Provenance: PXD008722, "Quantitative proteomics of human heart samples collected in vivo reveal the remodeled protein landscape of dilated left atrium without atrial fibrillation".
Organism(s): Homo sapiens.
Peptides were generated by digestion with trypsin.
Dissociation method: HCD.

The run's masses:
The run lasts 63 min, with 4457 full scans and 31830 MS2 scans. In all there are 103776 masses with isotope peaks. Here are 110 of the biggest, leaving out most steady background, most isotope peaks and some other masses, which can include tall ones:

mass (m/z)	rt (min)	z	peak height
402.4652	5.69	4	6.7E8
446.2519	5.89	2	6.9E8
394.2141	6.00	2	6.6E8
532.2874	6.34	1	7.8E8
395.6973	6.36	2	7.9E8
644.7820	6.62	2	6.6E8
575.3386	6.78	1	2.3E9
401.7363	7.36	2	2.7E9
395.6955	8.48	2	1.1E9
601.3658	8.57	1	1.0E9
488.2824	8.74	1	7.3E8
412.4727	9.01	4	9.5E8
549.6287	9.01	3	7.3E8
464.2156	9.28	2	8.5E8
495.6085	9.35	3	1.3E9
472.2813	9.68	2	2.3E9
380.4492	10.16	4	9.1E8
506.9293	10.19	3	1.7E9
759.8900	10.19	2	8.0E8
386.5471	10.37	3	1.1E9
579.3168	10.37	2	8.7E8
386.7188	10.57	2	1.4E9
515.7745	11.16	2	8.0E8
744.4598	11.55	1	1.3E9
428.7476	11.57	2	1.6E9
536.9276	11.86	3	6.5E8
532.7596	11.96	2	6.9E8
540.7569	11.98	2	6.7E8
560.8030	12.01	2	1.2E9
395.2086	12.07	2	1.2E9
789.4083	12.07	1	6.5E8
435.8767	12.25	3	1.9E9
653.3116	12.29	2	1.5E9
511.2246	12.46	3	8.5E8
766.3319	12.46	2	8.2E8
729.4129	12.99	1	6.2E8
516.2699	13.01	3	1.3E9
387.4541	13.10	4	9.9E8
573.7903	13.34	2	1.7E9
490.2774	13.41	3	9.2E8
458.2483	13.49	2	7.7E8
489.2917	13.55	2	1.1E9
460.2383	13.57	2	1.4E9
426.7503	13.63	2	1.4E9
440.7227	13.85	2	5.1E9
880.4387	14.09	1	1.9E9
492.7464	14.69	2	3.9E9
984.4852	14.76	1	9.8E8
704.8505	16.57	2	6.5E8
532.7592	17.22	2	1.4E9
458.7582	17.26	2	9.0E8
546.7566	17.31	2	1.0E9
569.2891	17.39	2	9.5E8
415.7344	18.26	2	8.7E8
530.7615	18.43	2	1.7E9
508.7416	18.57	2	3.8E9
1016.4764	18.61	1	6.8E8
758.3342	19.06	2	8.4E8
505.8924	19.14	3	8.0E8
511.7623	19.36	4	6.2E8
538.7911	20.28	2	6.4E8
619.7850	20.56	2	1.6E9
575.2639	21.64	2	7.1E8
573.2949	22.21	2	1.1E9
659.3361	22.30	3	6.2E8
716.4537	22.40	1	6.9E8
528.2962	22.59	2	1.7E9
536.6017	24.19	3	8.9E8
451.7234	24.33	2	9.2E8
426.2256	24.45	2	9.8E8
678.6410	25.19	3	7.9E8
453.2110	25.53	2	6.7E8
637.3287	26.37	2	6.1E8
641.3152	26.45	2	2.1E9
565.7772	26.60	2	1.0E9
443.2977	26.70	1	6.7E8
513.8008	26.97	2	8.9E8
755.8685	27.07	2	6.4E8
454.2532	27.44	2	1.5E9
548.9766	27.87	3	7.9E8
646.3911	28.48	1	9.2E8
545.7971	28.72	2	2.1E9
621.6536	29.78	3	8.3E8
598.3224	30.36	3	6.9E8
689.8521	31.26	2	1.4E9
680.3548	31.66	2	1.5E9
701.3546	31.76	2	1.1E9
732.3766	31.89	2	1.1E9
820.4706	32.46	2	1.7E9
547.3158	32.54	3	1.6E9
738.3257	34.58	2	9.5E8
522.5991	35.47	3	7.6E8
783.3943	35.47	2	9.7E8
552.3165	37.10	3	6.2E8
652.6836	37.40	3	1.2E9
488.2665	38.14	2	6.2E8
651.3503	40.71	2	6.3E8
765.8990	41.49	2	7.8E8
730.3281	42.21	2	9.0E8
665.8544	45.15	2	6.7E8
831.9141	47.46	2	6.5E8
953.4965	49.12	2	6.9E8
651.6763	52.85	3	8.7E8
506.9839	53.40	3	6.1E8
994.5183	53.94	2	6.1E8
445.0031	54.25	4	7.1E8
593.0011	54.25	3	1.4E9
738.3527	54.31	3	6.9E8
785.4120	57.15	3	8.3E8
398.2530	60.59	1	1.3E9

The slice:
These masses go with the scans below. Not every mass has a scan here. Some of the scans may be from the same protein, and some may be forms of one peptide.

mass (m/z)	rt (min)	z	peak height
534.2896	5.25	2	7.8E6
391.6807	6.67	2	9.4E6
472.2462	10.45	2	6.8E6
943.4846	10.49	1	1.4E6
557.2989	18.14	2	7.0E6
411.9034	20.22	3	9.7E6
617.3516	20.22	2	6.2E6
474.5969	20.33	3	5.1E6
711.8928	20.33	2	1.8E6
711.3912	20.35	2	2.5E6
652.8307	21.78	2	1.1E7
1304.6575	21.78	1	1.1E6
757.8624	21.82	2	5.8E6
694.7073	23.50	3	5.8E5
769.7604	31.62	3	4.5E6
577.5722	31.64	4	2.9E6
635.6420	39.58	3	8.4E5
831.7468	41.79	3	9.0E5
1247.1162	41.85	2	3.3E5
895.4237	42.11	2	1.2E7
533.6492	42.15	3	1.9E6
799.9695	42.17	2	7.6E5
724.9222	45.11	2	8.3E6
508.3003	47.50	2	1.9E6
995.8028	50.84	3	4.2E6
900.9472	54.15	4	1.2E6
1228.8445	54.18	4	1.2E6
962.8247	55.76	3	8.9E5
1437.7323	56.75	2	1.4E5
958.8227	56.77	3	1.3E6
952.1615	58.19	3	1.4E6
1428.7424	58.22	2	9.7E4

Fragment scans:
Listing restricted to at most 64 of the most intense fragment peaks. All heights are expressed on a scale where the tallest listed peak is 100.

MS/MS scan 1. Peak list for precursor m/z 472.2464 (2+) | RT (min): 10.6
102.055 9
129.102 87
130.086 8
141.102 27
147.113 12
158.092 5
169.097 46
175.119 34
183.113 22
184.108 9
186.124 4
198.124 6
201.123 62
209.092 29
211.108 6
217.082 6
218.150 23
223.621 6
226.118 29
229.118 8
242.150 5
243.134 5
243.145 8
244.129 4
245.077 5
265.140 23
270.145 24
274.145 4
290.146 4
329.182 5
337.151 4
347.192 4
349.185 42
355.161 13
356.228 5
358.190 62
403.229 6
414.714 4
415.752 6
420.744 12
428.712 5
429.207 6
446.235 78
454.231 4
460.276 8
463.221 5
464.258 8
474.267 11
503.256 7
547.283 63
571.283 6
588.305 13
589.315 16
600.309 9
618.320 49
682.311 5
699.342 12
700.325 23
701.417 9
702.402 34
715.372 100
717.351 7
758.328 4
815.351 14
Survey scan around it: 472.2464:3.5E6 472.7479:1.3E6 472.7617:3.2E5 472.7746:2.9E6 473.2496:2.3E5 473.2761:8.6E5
Top hit: EVPATPSSR (confidence 0.99)
From: Nascent polypeptide-associated complex subunit alpha, muscle-specific form (NACA, E9PAV3)
Annotation:
- 102.055: a1
- 141.102: int PA-CO
- 158.092: y1-NH3
- 169.097: int PA
- 175.119: y1
- 201.123: a2
- 211.108: b2-H2O
- 223.621: y4++
- 229.118: b2
- 265.140: y5-H2O++
- 270.145: int PAT
- 274.145: y5++
- 349.185: y3
- 358.190: y7++
- 429.207: y4-NH3
- 446.235: y4
- 454.231: int PATPS
- 547.283: y5
- 600.309: y6-H2O
- 618.320: y6
- 715.372: y7

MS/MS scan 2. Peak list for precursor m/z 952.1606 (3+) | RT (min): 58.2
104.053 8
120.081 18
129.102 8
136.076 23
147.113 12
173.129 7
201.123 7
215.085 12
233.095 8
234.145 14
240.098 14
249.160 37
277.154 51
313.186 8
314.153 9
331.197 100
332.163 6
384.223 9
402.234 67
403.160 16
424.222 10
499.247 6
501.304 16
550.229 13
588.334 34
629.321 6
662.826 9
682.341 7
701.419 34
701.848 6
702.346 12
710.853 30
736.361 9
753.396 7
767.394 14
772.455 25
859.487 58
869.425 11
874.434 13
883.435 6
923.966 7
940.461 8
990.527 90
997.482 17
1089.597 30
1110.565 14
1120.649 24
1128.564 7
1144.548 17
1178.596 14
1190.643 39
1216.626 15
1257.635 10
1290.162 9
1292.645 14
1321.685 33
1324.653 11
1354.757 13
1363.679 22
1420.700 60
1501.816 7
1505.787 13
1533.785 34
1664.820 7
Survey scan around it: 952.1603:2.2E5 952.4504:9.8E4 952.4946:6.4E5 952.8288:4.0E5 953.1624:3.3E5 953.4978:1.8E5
Top hit: IYFPIRDSWNAGIMTVMSALSVAPSK (confidence 0.99)
From: MICOS complex subunit MIC13 (MICOS13, Q5XKP0)
Annotation:
- 104.053: M immonium
- 120.081: F immonium
- 129.102: y1-H2O
- 136.076: Y immonium
- 147.113: y1
- 173.129: int TV-CO
- 201.123: int TV
- 215.085: int MT-H2O
- 233.095: int MT
- 234.145: y2
- 249.160: a2
- 277.154: b2
- 313.186: y3-H2O
- 314.153: int MTV-H2O
- 331.197: y3
- 332.163: int MTV
- 384.223: y4-H2O
- 402.234: y4
- 424.222: b3
- 501.304: y5
- 588.334: y6
- 682.341: b11++
- 701.419: y7
- 701.848: b12-H2O++
- 702.346: b12-NH3++
- 710.853: b12++
- 767.394: b13++
- 772.455: y8
- 859.487: y9
- 874.434: b15-H2O++
- 883.435: b15++
- 923.966: b16-H2O++
- 990.527: y10
- 1089.597: y11
- 1178.596: b9
- 1190.643: y12
- 1292.645: b10
- 1321.685: y13
- 1363.679: b11
- 1420.700: b12
- 1505.787: a13
- 1533.785: b13
- 1664.820: b14

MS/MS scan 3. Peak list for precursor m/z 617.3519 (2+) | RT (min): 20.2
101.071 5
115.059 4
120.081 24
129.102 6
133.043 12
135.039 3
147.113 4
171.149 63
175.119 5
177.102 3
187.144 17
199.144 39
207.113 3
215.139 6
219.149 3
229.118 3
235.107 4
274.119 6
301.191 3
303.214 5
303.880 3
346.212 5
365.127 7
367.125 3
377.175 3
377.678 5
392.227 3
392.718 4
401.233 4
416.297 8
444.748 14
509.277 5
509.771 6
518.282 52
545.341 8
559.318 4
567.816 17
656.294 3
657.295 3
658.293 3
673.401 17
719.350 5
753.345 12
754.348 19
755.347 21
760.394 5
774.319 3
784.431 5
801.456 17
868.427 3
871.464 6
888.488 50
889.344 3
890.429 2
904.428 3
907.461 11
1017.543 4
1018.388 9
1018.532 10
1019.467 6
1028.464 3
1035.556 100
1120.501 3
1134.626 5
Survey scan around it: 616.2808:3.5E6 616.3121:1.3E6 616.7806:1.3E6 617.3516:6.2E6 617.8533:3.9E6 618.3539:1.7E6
Top hit: VVFSQQELRK (confidence 0.99)
From: Isoform 2 of Methionine-R-sulfoxide reductase B3 (MSRB3, Q8IXL7-2) (or a close relative)
Annotation:
- 101.071: Q immonium
- 120.081: F immonium
- 129.102: y1-H2O
- 147.113: y1
- 171.149: a2
- 199.144: b2
- 207.113: int FS-CO
- 235.107: int FS
- 303.214: y2
- 346.212: b3
- 392.227: y6-H2O++
- 392.718: y6-NH3++
- 401.233: y6++
- 416.297: y3
- 444.748: y7++
- 509.277: y8-H2O++
- 509.771: y8-NH3++
- 518.282: y8++
- 545.341: y4
- 567.816: y9++
- 673.401: y5
- 784.431: y6-NH3
- 801.456: y6
- 871.464: y7-NH3
- 888.488: y7
- 1017.543: y8-H2O
- 1018.532: y8-NH3
- 1035.556: y8
- 1134.626: y9

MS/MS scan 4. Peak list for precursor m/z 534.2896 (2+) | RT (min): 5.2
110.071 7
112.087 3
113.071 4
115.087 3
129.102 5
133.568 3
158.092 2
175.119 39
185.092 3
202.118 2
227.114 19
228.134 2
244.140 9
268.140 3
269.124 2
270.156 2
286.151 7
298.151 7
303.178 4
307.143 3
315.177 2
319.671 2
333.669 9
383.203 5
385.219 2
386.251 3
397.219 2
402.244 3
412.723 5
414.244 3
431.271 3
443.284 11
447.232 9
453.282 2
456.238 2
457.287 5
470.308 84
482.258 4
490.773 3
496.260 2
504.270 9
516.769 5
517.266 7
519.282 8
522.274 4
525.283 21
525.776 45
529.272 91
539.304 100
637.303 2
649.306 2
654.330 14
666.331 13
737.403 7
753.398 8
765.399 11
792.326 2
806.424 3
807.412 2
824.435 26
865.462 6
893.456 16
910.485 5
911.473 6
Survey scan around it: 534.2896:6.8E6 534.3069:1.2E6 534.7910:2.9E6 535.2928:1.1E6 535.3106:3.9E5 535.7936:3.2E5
Top hit: SRAVDHVQR (confidence 0.99)
From: Tetraspanin-7 (TSPAN7, P41732)
Annotation:
- 110.071: H immonium
- 112.087: R-NH3 immonium
- 158.092: y1-NH3
- 175.119: y1
- 227.114: b2-NH3
- 228.134: int VQ
- 244.140: b2
- 270.156: y4++
- 286.151: y2-NH3
- 298.151: b3-NH3
- 303.178: y2
- 315.177: b3
- 333.669: b6++
- 383.203: b7++
- 385.219: y3-NH3
- 386.251: a4
- 397.219: b4-NH3
- 402.244: y3
- 412.723: y7++
- 414.244: b4
- 447.232: b8++
- 482.258: y8-NH3++
- 490.773: y8++
- 522.274: y4-NH3
- 525.283: p-H2O++
- 525.776: p-NH3++
- 529.272: b5
- 539.304: y4
- 637.303: y5-NH3
- 649.306: b6-NH3
- 654.330: y5
- 666.331: b6
- 737.403: a7
- 753.398: y6
- 765.399: b7
- 806.424: y7-H2O
- 807.412: y7-NH3
- 824.435: y7
- 865.462: a8
- 893.456: b8

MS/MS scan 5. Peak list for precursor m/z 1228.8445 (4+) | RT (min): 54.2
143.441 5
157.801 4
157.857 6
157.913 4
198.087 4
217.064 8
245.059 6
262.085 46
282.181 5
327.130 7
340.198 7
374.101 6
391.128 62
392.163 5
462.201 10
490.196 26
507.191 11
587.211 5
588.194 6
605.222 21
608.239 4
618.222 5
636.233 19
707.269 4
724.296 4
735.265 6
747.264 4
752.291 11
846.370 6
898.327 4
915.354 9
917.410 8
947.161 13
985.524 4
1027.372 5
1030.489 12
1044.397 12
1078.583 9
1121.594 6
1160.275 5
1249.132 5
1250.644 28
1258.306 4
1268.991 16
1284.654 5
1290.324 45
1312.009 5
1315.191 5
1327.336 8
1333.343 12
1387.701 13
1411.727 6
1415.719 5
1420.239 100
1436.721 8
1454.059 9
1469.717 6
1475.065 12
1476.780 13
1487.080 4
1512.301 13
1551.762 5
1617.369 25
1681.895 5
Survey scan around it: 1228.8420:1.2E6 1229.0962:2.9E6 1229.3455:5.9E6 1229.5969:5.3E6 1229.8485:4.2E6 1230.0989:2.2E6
Top hit: M(ox)NEVDFYEPFM(ox)DEPIAIPNKPYTEEELVEFVKEHQRPTLR (confidence 0.90)
From: Calsequestrin-2 (CASQ2, O14958)
Annotation:
- 198.087: b2-CH4SO
- 245.059: b2-NH3
- 262.085: b2
- 282.181: int PIA
- 327.130: b3-CH4SO
- 340.198: int PNK
- 374.101: b3-NH3
- 391.128: b3
- 392.163: int PFM(ox)
- 462.201: a4
- 490.196: b4
- 507.191: int PFM(ox)D
- 587.211: b5-H2O
- 588.194: b5-NH3
- 605.222: b5
- 636.233: int PFM(ox)DE
- 724.296: a6
- 735.265: b6-NH3
- 752.291: b6
- 898.327: b7-NH3
- 915.354: b7
- 947.161: y23+++
- 1027.372: b8-NH3
- 1044.397: b8
- 1078.583: y27+++
- 1121.594: y28+++
- 1250.644: y20++
- 1290.324: y32+++
- 1333.343: y33+++
- 1387.701: y34+++
- 1411.727: y23-NH3++
- 1420.239: y23++
- 1436.721: y35+++
- 1475.065: y36+++
- 1476.780: y24++
- 1512.301: y25++
- 1617.369: y27++
- 1681.895: y28++

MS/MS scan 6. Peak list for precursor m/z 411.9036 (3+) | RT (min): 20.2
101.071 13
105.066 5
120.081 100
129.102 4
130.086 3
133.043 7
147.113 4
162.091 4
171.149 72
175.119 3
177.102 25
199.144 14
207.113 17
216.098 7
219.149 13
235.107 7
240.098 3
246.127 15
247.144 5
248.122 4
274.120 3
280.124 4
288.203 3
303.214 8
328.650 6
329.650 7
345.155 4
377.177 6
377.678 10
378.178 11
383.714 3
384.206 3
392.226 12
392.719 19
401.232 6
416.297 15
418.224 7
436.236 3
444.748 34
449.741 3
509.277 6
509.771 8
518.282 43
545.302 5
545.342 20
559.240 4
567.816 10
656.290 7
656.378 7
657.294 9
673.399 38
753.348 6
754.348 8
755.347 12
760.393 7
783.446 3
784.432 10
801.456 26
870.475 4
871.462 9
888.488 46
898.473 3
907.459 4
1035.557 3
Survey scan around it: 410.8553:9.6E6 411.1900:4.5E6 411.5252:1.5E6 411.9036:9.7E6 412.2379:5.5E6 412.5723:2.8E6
The same neutral mass as scan 3, in a different charge state and at about the same time. The peaks in common include that scan's y5, y6, y6++, y7, y7++, y8, y8++ and y9++.
Top hit: VVFSQQELRK (confidence 0.99)
From: Isoform 2 of Methionine-R-sulfoxide reductase B3 (MSRB3, Q8IXL7-2) (or a close relative)
Annotation:
- 101.071: Q immonium
- 120.081: F immonium
- 129.102: y1-H2O
- 130.086: y1-NH3
- 147.113: y1
- 171.149: a2
- 199.144: b2
- 207.113: int FS-CO
- 216.098: int SQ
- 219.149: int VF-CO
- 235.107: int FS
- 247.144: int VF
- 303.214: y2
- 392.226: y6-H2O++
- 392.719: y6-NH3++
- 401.232: y6++
- 416.297: y3
- 436.236: y7-NH3++
- 444.748: y7++
- 509.277: y8-H2O++
- 509.771: y8-NH3++
- 518.282: y8++
- 545.342: y4
- 567.816: y9++
- 656.378: y5-NH3
- 673.399: y5
- 783.446: y6-H2O
- 784.432: y6-NH3
- 801.456: y6
- 870.475: y7-H2O
- 871.462: y7-NH3
- 888.488: y7
- 1035.557: y8

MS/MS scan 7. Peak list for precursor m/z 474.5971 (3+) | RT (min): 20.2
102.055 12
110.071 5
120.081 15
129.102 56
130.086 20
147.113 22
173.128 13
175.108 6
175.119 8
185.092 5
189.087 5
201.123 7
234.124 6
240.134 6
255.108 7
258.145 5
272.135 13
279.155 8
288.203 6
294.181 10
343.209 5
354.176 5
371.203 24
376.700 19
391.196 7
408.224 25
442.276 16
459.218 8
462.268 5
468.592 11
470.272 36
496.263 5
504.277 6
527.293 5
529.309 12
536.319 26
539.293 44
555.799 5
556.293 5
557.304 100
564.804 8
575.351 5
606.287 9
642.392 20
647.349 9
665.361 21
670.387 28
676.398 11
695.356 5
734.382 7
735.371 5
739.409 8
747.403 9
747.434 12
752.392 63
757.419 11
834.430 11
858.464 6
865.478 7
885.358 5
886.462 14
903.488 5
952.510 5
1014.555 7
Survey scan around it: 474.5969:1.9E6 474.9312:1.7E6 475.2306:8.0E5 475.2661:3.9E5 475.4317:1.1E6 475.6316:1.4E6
Top hit: DRVVSLSEKNFK (confidence 0.99)
From: Calsequestrin-2 (CASQ2, O14958)
Annotation:
- 102.055: E immonium
- 120.081: F immonium
- 129.102: y1-H2O
- 130.086: y1-NH3
- 147.113: y1
- 173.128: int SL-CO
- 201.123: int SL
- 240.134: int EK-H2O
- 255.108: b2-NH3
- 258.145: int EK
- 272.135: b2
- 279.155: b5++
- 294.181: y2
- 343.209: a3
- 354.176: b3-NH3
- 371.203: b3
- 376.700: y6++
- 391.196: y3-NH3
- 408.224: y3
- 442.276: a4
- 459.218: int SEKN
- 468.592: p-H2O+++
- 470.272: b4
- 529.309: a5
- 536.319: y4
- 539.293: b5-H2O
- 555.799: b10-H2O++
- 556.293: b10-NH3++
- 557.304: b5
- 564.804: b10++
- 642.392: a6
- 647.349: y5-H2O
- 665.361: y5
- 670.387: b6
- 734.382: y6-H2O
- 735.371: y6-NH3
- 739.409: b7-H2O
- 752.392: y6
- 757.419: b7
- 858.464: a8
- 865.478: y7
- 886.462: b8
- 952.510: y8
- 1014.555: b9

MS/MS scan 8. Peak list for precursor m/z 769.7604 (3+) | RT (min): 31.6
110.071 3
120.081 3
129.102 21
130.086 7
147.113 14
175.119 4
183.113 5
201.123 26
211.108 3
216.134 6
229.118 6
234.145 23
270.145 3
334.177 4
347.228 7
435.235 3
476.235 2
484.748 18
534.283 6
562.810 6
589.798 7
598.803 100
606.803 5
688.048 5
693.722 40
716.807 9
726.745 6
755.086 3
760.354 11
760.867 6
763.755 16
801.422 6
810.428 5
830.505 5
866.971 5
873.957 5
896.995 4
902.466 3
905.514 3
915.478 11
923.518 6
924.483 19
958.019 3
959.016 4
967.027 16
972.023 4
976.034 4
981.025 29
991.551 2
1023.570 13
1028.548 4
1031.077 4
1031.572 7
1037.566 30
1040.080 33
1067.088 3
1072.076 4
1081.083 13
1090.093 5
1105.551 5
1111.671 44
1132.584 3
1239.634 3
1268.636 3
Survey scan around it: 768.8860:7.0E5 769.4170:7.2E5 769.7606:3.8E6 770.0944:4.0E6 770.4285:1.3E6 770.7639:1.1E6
Relative to scan 1, this peptide measures about 1363.78 Da heavier. Shared peaks include scan 1's b2. Moved by the same mass, divided by the ion's charge: that scan's y4++ to 905.514 (y17++ here), y7++ to 1040.080 (y20++ here).
Top hit: EVPATPSSRRDPIAPTATLLSK (confidence 0.90)
From: Nascent polypeptide-associated complex subunit alpha, muscle-specific form (NACA, E9PAV3)
Annotation:
- 129.102: y1-H2O
- 130.086: y1-NH3
- 147.113: y1
- 201.123: a2
- 211.108: b2-H2O
- 216.134: y2-H2O
- 229.118: b2
- 234.145: y2
- 270.145: int PAT
- 347.228: y3
- 589.798: b11-H2O++
- 598.803: b11++
- 693.722: y20+++
- 726.745: y21+++
- 763.755: p-H2O+++
- 830.505: y8
- 873.957: b17++
- 896.995: y17-NH3++
- 905.514: y17++
- 915.478: b18-H2O++
- 924.483: b18++
- 972.023: b19-H2O++
- 981.025: b19++
- 991.551: y19++
- 1031.077: y20-H2O++
- 1031.572: y20-NH3++
- 1037.566: b20++
- 1040.080: y20++
- 1072.076: b21-H2O++
- 1081.083: b21++
- 1111.671: y11

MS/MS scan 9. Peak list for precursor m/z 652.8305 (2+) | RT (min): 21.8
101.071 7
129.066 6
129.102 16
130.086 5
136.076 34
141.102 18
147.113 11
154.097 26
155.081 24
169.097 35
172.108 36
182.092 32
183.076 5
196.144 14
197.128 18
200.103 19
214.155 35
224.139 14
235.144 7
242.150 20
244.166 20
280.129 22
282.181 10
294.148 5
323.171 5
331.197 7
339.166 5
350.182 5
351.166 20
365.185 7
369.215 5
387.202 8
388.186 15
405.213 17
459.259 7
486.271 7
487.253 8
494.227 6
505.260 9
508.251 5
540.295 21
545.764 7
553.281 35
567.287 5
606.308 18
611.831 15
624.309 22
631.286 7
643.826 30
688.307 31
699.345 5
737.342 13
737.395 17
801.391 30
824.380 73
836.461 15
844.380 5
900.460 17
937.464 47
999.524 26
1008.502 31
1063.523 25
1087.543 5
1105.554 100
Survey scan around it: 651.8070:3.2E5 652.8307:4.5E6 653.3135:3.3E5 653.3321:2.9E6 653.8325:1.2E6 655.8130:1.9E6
Top hit: QAPALSMTSSSPK (confidence 0.99)
From: Nascent polypeptide-associated complex subunit alpha, muscle-specific form (NACA, E9PAV3)
Annotation:
- 101.071: a1
- 129.102: y1-H2O
- 130.086: y1-NH3
- 141.102: int AP-CO
- 147.113: y1
- 169.097: int AP
- 172.108: a2
- 182.092: b2-H2O
- 183.076: b2-NH3
- 200.103: b2
- 244.166: y2
- 280.129: b3-NH3
- 282.181: int PAL
- 331.197: y3
- 350.182: b4-H2O
- 351.166: b4-NH3
- 369.215: int PALS
- 487.253: y5-H2O
- 505.260: y5
- 553.281: y11++
- 606.308: y6
- 643.826: p-H2O++
- 699.345: b7
- 737.342: y7
- 824.380: y8
- 937.464: y9
- 1008.502: y10
- 1087.543: y11-H2O
- 1105.554: y11

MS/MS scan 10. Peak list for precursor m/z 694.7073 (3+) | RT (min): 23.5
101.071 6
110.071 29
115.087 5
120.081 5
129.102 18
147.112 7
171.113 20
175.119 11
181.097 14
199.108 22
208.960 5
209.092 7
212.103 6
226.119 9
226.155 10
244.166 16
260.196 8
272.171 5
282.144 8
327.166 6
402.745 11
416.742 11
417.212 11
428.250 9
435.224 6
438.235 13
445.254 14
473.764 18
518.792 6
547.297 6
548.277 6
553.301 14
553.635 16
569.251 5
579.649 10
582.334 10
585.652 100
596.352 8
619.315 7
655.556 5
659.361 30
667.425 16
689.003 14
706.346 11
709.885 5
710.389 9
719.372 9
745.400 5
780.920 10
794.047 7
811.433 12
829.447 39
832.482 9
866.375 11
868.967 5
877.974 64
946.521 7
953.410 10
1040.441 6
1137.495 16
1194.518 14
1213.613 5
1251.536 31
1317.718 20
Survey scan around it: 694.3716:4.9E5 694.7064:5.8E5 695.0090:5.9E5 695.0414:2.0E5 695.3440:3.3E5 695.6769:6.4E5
Top hit: GAPTPPAATPPSPKGGPATPSPK at M+1 (confidence 0.99)
From: Nascent polypeptide-associated complex subunit alpha, muscle-specific form (NACA, E9PAV3)
Annotation:
- 101.071: a2
- 129.102: y1-H2O
- 147.112: y1
- 212.103: int GGP
- 226.119: b3
- 226.155: y2-H2O
- 244.166: y2
- 282.144: int PPS
- 327.166: b4
- 428.250: y4
- 438.235: int PPAAT
- 518.792: y11++
- 553.301: y12-H2O++
- 659.361: y14++
- 709.885: y15++
- 710.389: y15++ iso1
- 745.400: y16++
- 780.920: y17++
- 811.433: y9
- 829.447: y18++
- 868.967: y19-H2O++
- 877.974: y19++
- 1317.718: y14

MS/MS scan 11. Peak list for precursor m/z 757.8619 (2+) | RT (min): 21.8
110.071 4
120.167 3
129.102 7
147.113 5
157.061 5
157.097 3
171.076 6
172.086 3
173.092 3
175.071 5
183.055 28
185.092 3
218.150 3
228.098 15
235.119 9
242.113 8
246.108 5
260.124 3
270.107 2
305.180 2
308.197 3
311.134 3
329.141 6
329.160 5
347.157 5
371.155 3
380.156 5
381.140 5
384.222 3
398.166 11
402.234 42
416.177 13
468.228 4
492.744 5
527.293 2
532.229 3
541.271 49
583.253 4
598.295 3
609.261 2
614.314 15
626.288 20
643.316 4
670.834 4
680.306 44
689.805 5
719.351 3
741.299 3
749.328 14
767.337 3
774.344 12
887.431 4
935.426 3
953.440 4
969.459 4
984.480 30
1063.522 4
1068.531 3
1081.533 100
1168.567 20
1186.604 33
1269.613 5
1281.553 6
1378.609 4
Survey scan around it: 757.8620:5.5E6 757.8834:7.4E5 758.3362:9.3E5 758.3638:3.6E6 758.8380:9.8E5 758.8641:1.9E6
Top hit: SSATSPPIC(cam)PDPSAK (confidence 0.99)
From: Nascent polypeptide-associated complex subunit alpha, muscle-specific form (NACA, E9PAV3)
Annotation:
- 129.102: y1-H2O
- 147.113: y1
- 157.061: b2-H2O
- 157.097: int SP-CO
- 173.092: int AT
- 175.071: b2
- 185.092: int SP
- 218.150: y2
- 228.098: b3-H2O
- 242.113: int SAT-H2O
- 246.108: b3
- 260.124: int SAT
- 305.180: y3
- 308.197: int PPI
- 329.141: b4-H2O
- 347.157: b4
- 371.155: int DPSA
- 384.222: y4-H2O
- 402.234: y4
- 416.177: b5-H2O
- 468.228: int PPIC(cam)
- 492.744: y9++
- 541.271: y10++
- 583.253: int PIC(cam)PD
- 614.314: y6
- 670.834: y13++
- 680.306: int PPIC(cam)PD
- 774.344: y7
- 887.431: y8
- 984.480: y9
- 1063.522: y10-H2O
- 1081.533: y10
- 1168.567: y11
- 1269.613: y12

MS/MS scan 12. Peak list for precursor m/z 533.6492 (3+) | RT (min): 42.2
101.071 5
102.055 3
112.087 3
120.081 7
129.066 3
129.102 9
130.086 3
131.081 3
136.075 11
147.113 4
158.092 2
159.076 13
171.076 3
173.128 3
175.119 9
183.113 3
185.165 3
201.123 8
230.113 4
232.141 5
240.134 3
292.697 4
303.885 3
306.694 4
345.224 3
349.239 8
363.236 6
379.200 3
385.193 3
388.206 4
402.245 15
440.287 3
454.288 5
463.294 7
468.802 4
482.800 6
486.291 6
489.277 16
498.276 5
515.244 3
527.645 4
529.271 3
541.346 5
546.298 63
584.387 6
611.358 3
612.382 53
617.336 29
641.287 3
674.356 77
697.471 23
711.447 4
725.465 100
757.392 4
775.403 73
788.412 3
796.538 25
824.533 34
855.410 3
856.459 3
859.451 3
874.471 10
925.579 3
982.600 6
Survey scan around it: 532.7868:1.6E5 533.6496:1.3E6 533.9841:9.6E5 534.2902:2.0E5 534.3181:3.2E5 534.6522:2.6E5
Top hit: LRSALALVTGAGSGIGR (confidence 0.98)
From: (3R)-3-hydroxyacyl-CoA dehydrogenase (HSD17B8, Q92506)
Annotation:
- 101.071: int GA-CO
- 112.087: R-NH3 immonium
- 129.066: int GA
- 131.081: int SA-CO
- 158.092: y1-NH3
- 159.076: int SA
- 173.128: int VT-CO
- 175.119: y1
- 183.113: int VT-H2O
- 201.123: int VT
- 230.113: int TGA
- 232.141: y2
- 306.694: b6++
- 345.224: y3
- 363.236: b7++
- 379.200: y9-H2O++
- 388.206: y9++
- 402.245: y4
- 454.288: b9-H2O++
- 463.294: b9++
- 482.800: b10-H2O++
- 489.277: y5
- 527.645: p-H2O+++
- 529.271: y6-NH3
- 541.346: b5
- 546.298: y6
- 584.387: a6
- 612.382: b6
- 617.336: y7
- 674.356: y8
- 697.471: a7
- 725.465: b7
- 757.392: y9-H2O
- 775.403: y9
- 796.538: a8
- 824.533: b8
- 856.459: y10-H2O
- 874.471: y10
- 925.579: b9
- 982.600: b10

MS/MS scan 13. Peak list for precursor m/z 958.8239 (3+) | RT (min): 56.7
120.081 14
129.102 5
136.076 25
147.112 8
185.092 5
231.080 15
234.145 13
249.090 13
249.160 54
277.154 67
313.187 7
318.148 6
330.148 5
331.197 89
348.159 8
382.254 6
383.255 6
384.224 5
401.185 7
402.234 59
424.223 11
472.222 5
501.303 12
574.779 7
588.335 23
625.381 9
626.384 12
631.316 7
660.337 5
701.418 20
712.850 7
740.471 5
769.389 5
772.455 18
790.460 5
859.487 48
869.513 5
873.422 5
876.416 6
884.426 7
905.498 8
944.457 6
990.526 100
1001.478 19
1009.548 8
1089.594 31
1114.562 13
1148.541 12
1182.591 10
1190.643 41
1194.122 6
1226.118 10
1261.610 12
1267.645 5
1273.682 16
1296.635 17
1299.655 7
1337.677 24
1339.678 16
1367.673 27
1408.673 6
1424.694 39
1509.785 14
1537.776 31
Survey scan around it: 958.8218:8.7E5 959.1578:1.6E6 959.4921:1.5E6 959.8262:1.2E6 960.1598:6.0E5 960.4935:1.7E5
Compared with scan 2, this peptide measures about 19.99 Da heavier. Recurring here: scan 2's y5, y6, y7, y8, y9, y10, y11 and y12.
Top hit: IYFPIRDSW(kyn)NAGIM(ox)TVMSALSVAPSK (confidence 0.85)
From: MICOS complex subunit MIC13 (MICOS13, Q5XKP0)
Annotation:
- 120.081: F immonium
- 129.102: y1-H2O
- 136.076: Y immonium
- 147.112: y1
- 185.092: int PS
- 231.080: int M(ox)T-H2O
- 234.145: y2
- 249.090: int M(ox)T
- 249.160: a2
- 277.154: b2
- 313.187: y3-H2O
- 318.148: int GIM(ox)
- 330.148: int M(ox)TV-H2O
- 331.197: y3
- 348.159: int M(ox)TV
- 384.224: y4-H2O
- 402.234: y4
- 424.223: b3
- 501.303: y5
- 588.335: y6
- 660.337: y13-H2O++
- 701.418: y7
- 712.850: b12++
- 769.389: b13++
- 772.455: y8
- 790.460: b6
- 859.487: y9
- 884.426: b15-H2O++
- 990.526: y10
- 1089.594: y11
- 1182.591: b9
- 1190.643: y12
- 1194.122: y23-CH4SO++
- 1226.118: y23++
- 1273.682: y13-CH4SO
- 1296.635: b10
- 1299.655: y24++
- 1337.677: y13
- 1339.678: a11
- 1367.673: b11
- 1424.694: b12
- 1509.785: a13
- 1537.776: b13

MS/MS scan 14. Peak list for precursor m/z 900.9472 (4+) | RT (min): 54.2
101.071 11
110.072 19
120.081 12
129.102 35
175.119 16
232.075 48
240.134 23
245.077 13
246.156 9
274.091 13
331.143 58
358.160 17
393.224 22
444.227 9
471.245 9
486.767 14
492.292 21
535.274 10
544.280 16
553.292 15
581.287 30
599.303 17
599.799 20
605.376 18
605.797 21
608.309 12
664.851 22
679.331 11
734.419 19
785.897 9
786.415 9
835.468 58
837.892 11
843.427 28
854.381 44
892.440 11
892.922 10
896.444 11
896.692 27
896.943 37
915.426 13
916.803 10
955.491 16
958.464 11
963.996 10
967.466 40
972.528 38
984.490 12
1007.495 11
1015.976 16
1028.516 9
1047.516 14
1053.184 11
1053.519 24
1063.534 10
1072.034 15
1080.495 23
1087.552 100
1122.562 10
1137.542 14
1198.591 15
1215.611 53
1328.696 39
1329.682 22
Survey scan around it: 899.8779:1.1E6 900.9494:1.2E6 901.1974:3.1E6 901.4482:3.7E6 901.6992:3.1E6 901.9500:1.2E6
Top hit: AC(cam)VIHGTDLKDFTSEQIDEILQN(deam)HTEIVFAR (confidence 0.99)
From: Sodium/potassium-transporting ATPase subunit alpha-3 (ATP1A3, P13637)
Annotation:
- 101.071: Q immonium
- 110.072: H immonium
- 120.081: F immonium
- 175.119: y1
- 232.075: b2
- 245.077: int DE
- 246.156: y2
- 331.143: b3
- 358.160: int IDE
- 393.224: y3
- 444.227: b4
- 471.245: int IDEI
- 486.767: y8++
- 492.292: y4
- 535.274: y9-H2O++
- 544.280: y9++
- 553.292: a5
- 581.287: b5
- 599.303: y10-H2O++
- 599.799: y10-NH3++
- 605.376: y5
- 605.797: b11++
- 608.309: y10++
- 664.851: y11++
- 679.331: b12++
- 734.419: y6
- 835.468: y7
- 837.892: b15++
- 843.427: y14++
- 854.381: b8
- 892.922: b16-H2O++
- 896.444: p-H2O++++
- 896.692: p-NH3++++
- 896.943: p-NH3++++ iso1
- 955.491: y8-NH3
- 958.464: b17++
- 963.996: y16++
- 967.466: b9
- 972.528: y8
- 1007.495: y26+++
- 1015.976: b18++
- 1028.516: y17++
- 1053.184: y27+++
- 1053.519: y27+++ iso1
- 1072.034: y18++
- 1080.495: b19++
- 1087.552: y9
- 1122.562: y19++
- 1198.591: y10-NH3
- 1215.611: y10
- 1328.696: y11

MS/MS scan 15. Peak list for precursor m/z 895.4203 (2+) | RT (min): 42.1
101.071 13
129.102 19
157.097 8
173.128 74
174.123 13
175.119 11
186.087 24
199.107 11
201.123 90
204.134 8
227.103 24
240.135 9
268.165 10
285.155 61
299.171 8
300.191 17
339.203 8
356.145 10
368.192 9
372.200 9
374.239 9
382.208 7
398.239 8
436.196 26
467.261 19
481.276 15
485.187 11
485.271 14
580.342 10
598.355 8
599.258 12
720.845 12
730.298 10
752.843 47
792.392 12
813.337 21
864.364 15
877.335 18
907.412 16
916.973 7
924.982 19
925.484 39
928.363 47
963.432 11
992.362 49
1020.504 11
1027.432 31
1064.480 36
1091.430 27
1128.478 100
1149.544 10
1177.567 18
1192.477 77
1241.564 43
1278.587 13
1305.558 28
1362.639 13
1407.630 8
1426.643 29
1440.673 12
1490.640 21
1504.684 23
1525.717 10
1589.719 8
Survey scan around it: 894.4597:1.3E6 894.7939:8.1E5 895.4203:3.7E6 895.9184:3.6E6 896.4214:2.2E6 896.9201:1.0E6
Top hit: TVVGQITVDM(ox)MYGGM(ox)R (confidence 0.90); or TVVGQITVDMM(ox)YGGM(ox)R (confidence 0.05)
From: Citrate synthase, mitochondrial (CS, O75390)
Annotation for the first candidate:
- 101.071: Q immonium
- 173.128: a2
- 175.119: y1
- 201.123: b2
- 285.155: int VGQ
- 299.171: int GQI
- 300.191: b3
- 339.203: b4-H2O
- 372.200: y4-CH4SO
- 398.239: int VGQI
- 436.196: y4
- 467.261: b5-H2O
- 485.271: b5
- 580.342: b6-H2O
- 598.355: b6
- 599.258: y5
- 730.298: y6
- 813.337: y7-CH4SO
- 877.335: y7
- 928.363: y8-CH4SO
- 992.362: y8
- 1027.432: y9-CH4SO
- 1091.430: y9
- 1128.478: y10-CH4SO
- 1192.477: y10
- 1241.564: y11-CH4SO
- 1305.558: y11
- 1426.643: y13-CH4SO
- 1490.640: y13
- 1525.717: y14-CH4SO
- 1589.719: y14
Looks chimeric with: VSVPEEELDAM(ox)LQEGK, charge 2, m/z 895.43; its peaks: y2 204.134, y7 792.392, y8 907.412, y9 1020.504, y10 1149.544, y11 1278.587, y12 1407.630, y13 1504.684

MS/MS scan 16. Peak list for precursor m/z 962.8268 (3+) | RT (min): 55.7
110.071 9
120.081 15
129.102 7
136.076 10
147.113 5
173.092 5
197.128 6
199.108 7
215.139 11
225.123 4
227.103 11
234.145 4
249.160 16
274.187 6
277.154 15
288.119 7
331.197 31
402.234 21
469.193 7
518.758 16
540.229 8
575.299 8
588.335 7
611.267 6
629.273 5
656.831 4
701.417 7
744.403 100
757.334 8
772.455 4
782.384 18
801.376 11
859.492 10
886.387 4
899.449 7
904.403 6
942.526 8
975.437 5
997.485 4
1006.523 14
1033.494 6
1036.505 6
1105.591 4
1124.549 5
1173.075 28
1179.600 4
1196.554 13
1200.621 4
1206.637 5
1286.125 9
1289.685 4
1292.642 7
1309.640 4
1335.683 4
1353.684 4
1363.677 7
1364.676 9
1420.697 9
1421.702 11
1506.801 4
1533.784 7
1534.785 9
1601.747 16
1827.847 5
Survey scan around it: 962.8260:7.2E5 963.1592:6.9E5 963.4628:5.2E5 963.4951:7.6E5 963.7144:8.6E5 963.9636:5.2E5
Relative to scan 13, the neutral mass is about 12.01 Da heavier. Recurring here: that scan's y1, y2, y3, y4, y6, y7, y8 and y9.
Top hit: IYFPIRDSWNAGIM(ox)TVM(ox)SALSVAPSK (confidence 0.99)
From: MICOS complex subunit MIC13 (MICOS13, Q5XKP0)
Annotation:
- 120.081: F immonium
- 129.102: y1-H2O
- 136.076: Y immonium
- 147.113: y1
- 234.145: y2
- 249.160: a2
- 277.154: b2
- 331.197: y3
- 402.234: y4
- 588.335: y6
- 701.417: y7
- 772.455: y8
- 859.492: y9
- 942.526: y10-CH4SO
- 1006.523: y10
- 1105.591: y11
- 1206.637: y12
- 1289.685: y13-CH4SO
- 1292.642: b10
- 1335.683: a11
- 1353.684: y13
- 1363.677: b11
- 1364.676: b11 iso1
- 1420.697: b12
- 1421.702: b12 iso1
- 1533.784: b13
- 1534.785: b13 iso1

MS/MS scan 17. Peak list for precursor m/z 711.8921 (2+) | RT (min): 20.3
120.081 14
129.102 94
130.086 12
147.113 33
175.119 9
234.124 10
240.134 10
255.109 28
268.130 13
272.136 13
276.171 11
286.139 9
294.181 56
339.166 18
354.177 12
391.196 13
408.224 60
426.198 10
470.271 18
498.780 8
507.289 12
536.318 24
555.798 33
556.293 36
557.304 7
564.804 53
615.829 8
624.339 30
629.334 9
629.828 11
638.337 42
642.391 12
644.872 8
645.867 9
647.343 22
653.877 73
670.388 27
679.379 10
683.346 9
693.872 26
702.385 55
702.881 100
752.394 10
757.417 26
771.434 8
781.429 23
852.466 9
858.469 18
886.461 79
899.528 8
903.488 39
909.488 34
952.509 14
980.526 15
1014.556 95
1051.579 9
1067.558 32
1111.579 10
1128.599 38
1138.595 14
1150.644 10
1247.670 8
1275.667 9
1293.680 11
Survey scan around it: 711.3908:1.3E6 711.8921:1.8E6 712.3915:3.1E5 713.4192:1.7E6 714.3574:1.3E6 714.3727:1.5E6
Top hit: DRVVSLSEKNFK at M+1 (confidence 0.99)
From: Calsequestrin-2 (CASQ2, O14958)
Annotation:
- 120.081: F immonium
- 129.102: y1-H2O
- 130.086: y1-NH3
- 147.113: y1
- 255.109: b2-NH3
- 272.136: b2
- 276.171: y2-H2O
- 294.181: y2
- 354.177: b3-NH3
- 391.196: y3-NH3
- 408.224: y3
- 470.271: b4
- 498.780: b9-H2O++
- 536.318: y4
- 555.798: b10-H2O++
- 556.293: b10-NH3++
- 557.304: b5
- 564.804: b10++
- 629.334: b11-H2O++
- 629.828: b11-NH3++
- 638.337: b11++
- 642.391: a6
- 644.872: y11-H2O++
- 653.877: y11++
- 670.388: b6
- 702.385: p-H2O++
- 702.881: p-NH3++
- 752.394: y6
- 757.417: b7
- 858.469: a8
- 886.461: b8
- 952.509: y8
- 1014.556: b9
- 1051.579: y9
- 1111.579: b10-NH3
- 1128.599: b10
- 1150.644: y10
- 1247.670: a11
- 1275.667: b11

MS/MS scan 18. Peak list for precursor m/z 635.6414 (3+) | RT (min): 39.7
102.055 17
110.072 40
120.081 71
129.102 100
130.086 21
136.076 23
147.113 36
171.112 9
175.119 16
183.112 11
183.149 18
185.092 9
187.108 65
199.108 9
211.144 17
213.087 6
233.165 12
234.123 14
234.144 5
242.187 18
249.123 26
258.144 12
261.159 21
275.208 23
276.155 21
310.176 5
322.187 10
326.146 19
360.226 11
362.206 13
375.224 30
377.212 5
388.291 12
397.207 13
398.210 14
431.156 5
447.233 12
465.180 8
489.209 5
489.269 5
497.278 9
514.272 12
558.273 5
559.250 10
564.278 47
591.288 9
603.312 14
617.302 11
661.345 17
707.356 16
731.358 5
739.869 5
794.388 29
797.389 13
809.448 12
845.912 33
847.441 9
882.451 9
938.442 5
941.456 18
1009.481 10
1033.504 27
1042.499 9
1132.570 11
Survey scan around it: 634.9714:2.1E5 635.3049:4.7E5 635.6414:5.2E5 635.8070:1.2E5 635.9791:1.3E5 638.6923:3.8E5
Top hit: DVPDW(diox)KVGESVFHTTR (confidence 0.85)
From: NADH dehydrogenase [ubiquinone] 1 alpha subcomplex subunit 13 (NDUFA13, Q9P0J0)
Annotation:
- 102.055: E immonium
- 110.072: H immonium
- 120.081: F immonium
- 175.119: y1
- 187.108: a2
- 249.123: y4-NH3++
- 377.212: y3
- 431.156: int PDW(diox)
- 514.272: y4
- 558.273: y10-NH3++
- 559.250: int PDW(diox)K
- 564.278: y14+++
- 661.345: y5
- 731.358: y12-NH3++
- 739.869: y12++
- 797.389: y13++
- 845.912: y14++
- 847.441: y7
- 1033.504: y9
- 1132.570: y10

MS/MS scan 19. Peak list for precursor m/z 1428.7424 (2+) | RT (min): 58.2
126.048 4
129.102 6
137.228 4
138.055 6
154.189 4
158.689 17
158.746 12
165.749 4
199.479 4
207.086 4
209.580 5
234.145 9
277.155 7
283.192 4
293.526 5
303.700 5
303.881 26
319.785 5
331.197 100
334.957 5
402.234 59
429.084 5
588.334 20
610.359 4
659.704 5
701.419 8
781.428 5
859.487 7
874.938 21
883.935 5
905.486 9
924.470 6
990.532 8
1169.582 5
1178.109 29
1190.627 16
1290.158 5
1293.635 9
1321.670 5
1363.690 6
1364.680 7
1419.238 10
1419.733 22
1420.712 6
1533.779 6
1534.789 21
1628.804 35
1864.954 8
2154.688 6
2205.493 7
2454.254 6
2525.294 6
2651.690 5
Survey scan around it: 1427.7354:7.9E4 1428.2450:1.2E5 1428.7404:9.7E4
Top hit: IYFPIRDSWNAGIMTVMSALSVAPSK at M+2 (confidence 0.95)
From: MICOS complex subunit MIC13 (MICOS13, Q5XKP0)
Annotation:
- 129.102: y1-H2O
- 234.145: y2
- 277.155: b2
- 331.197: y3
- 402.234: y4
- 588.334: y6
- 701.419: y7
- 859.487: y9
- 905.486: b7
- 990.532: y10
- 1363.690: b11
- 1420.712: b12
- 1533.779: b13
- 1534.789: b13 iso1
- 1864.954: b16

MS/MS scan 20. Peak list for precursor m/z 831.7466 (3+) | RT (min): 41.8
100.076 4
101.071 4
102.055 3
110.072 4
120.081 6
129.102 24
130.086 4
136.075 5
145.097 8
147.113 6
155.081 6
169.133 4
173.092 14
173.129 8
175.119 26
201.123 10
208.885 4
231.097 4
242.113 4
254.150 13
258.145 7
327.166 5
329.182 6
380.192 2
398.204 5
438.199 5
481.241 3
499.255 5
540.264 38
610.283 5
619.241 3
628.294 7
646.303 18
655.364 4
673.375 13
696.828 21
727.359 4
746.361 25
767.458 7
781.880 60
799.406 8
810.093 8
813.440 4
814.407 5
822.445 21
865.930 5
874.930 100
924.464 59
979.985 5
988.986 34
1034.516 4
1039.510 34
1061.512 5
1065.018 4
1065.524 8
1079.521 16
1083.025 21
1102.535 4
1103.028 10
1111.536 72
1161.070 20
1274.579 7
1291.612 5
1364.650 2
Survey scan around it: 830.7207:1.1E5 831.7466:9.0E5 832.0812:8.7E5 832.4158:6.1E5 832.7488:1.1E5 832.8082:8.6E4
Top hit: ATVGSTEVSVAVTPDGYADAVRGDR (confidence 0.99)
From: Bifunctional peptidase and (3S)-lysyl hydroxylase JMJD7 (JMJD7, P0C870) (or a close relative)
Annotation:
- 102.055: E immonium
- 136.075: Y immonium
- 145.097: a2
- 155.081: b2-H2O
- 173.092: b2
- 173.129: int TV-CO
- 175.119: y1
- 201.123: int TV
- 231.097: int TE
- 254.150: b3-H2O
- 258.145: int TVG
- 329.182: b4
- 398.204: b5-H2O
- 499.255: b6-H2O
- 540.264: y10++
- 628.294: b7-H2O
- 646.303: b7
- 655.364: y6-H2O
- 673.375: y6
- 696.828: y13++
- 727.359: b8-H2O
- 746.361: y14++
- 781.880: y15++
- 865.930: y17-H2O++
- 874.930: y17++
- 924.464: y18++
- 979.985: y19-H2O++
- 988.986: y19++
- 1039.510: y20++
- 1061.512: y10-H2O
- 1065.018: b22-H2O++
- 1065.524: b22-NH3++
- 1079.521: y10
- 1083.025: y21++
- 1102.535: b23++
- 1103.028: y22-NH3++
- 1111.536: y22++
- 1161.070: y23++
- 1274.579: y12-NH3
- 1291.612: y12

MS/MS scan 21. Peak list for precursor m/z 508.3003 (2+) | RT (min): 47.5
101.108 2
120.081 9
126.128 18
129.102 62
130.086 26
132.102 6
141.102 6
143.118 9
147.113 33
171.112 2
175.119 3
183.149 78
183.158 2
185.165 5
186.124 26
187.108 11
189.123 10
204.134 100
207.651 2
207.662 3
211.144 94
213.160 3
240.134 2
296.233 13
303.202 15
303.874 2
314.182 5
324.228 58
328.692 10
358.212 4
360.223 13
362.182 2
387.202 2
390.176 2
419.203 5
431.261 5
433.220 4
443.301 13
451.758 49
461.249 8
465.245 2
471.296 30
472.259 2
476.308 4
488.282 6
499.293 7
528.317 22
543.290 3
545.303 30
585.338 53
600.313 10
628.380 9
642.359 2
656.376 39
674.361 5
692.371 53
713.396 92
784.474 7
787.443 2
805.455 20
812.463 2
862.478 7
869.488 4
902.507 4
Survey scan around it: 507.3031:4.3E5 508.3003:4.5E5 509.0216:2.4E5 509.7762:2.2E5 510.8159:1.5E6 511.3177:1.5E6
Top hit: unknown

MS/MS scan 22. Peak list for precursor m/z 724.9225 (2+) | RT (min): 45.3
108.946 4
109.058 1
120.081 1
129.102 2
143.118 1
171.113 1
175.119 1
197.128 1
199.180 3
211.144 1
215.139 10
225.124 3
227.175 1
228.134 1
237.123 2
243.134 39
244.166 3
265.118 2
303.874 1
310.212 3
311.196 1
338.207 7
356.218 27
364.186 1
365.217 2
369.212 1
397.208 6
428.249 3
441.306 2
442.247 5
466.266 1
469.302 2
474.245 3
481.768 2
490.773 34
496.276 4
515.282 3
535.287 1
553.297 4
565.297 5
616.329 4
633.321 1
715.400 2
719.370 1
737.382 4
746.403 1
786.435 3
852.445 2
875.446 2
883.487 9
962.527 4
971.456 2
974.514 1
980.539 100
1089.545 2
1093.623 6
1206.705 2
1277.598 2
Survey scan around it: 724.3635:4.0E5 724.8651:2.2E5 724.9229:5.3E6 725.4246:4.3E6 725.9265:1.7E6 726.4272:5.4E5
Top hit: ELLIPPAVTSPSPK (confidence 0.99)
From: Nascent polypeptide-associated complex subunit alpha, muscle-specific form (NACA, E9PAV3)
Annotation:
- 129.102: y1-H2O
- 143.118: int AV-CO
- 171.113: int AV
- 199.180: int LL-CO
- 211.144: int IP
- 215.139: a2
- 225.124: b2-H2O
- 227.175: int LL
- 243.134: b2
- 244.166: y2
- 338.207: b3-H2O
- 356.218: b3
- 365.217: int PPAV
- 369.212: int PAVT
- 428.249: y4
- 441.306: a4
- 442.247: y9++
- 466.266: int PPAVT
- 469.302: b4
- 481.768: y10-H2O++
- 490.773: y10++
- 515.282: y5
- 553.297: int PPAVTS
- 616.329: y6
- 715.400: y7
- 786.435: y8
- 883.487: y9
- 962.527: y10-H2O
- 980.539: y10
- 1093.623: y11
- 1206.705: y12

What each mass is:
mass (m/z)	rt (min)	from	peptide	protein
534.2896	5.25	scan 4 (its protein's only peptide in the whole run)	SRAVDHVQR	TSPAN7 (rests on one peptide)
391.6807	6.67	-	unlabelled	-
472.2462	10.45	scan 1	EVPATPSSR	NACA
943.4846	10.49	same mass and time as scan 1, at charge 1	EVPATPSSR	NACA
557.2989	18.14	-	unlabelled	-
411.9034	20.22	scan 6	VVFSQQELRK	MSRB3 (or a close relative)
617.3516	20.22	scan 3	VVFSQQELRK	MSRB3 (or a close relative)
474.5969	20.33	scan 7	DRVVSLSEKNFK	CASQ2
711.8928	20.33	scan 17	DRVVSLSEKNFK at M+1	CASQ2
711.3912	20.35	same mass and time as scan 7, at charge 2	DRVVSLSEKNFK	CASQ2
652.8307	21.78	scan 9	QAPALSMTSSSPK	NACA
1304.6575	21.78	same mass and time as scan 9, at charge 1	QAPALSMTSSSPK	NACA
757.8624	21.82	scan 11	SSATSPPIC(cam)PDPSAK	NACA
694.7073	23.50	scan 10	GAPTPPAATPPSPKGGPATPSPK at M+1	NACA
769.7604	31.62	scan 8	EVPATPSSRRDPIAPTATLLSK	NACA
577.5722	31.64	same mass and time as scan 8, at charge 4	EVPATPSSRRDPIAPTATLLSK	NACA
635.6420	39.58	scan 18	DVPDW(diox)KVGESVFHTTR	NDUFA13
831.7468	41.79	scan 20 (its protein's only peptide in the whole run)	ATVGSTEVSVAVTPDGYADAVRGDR	JMJD7 (or a close relative) (rests on one peptide)
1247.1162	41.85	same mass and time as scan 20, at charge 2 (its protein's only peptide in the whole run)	ATVGSTEVSVAVTPDGYADAVRGDR	JMJD7 (or a close relative) (rests on one peptide)
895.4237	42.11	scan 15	TVVGQITVDM(ox)MYGGM(ox)R (site uncertain)	CS
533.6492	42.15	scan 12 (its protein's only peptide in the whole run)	LRSALALVTGAGSGIGR	HSD17B8 (rests on one peptide)
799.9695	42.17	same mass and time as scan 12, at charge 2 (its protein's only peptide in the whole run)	LRSALALVTGAGSGIGR	HSD17B8 (rests on one peptide)
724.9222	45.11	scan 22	ELLIPPAVTSPSPK	NACA
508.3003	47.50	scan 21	unlabelled	-
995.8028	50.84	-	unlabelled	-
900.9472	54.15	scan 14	AC(cam)VIHGTDLKDFTSEQIDEILQN(deam)HTEIVFAR	ATP1A3
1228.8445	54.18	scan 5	M(ox)NEVDFYEPFM(ox)DEPIAIPNKPYTEEELVEFVKEHQRPTLR	CASQ2
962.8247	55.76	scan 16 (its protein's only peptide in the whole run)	IYFPIRDSWNAGIM(ox)TVM(ox)SALSVAPSK	MICOS13 (rests on one peptide)
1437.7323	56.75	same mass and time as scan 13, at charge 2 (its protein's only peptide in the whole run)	IYFPIRDSW(kyn)NAGIM(ox)TVMSALSVAPSK	MICOS13 (rests on one peptide)
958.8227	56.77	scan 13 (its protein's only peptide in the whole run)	IYFPIRDSW(kyn)NAGIM(ox)TVMSALSVAPSK	MICOS13 (rests on one peptide)
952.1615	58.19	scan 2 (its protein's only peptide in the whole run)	IYFPIRDSWNAGIMTVMSALSVAPSK	MICOS13 (rests on one peptide)
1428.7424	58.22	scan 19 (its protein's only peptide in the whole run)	IYFPIRDSWNAGIMTVMSALSVAPSK at M+2	MICOS13 (rests on one peptide)

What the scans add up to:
- Scans 1, 8, 9, 10, 11 and 22: 6 peptides of Nascent polypeptide-associated complex subunit alpha, muscle-specific form (NACA, E9PAV3). These scans cover residues 907-919, 938-960, 1515-1536, 1598-1611 and 1709-1723 of its 2078 residues.
- Scans 5, 7 and 17: 2 peptides of Calsequestrin-2 (CASQ2, O14958). These scans cover residues 32-43 and 211-250 of its 399 residues.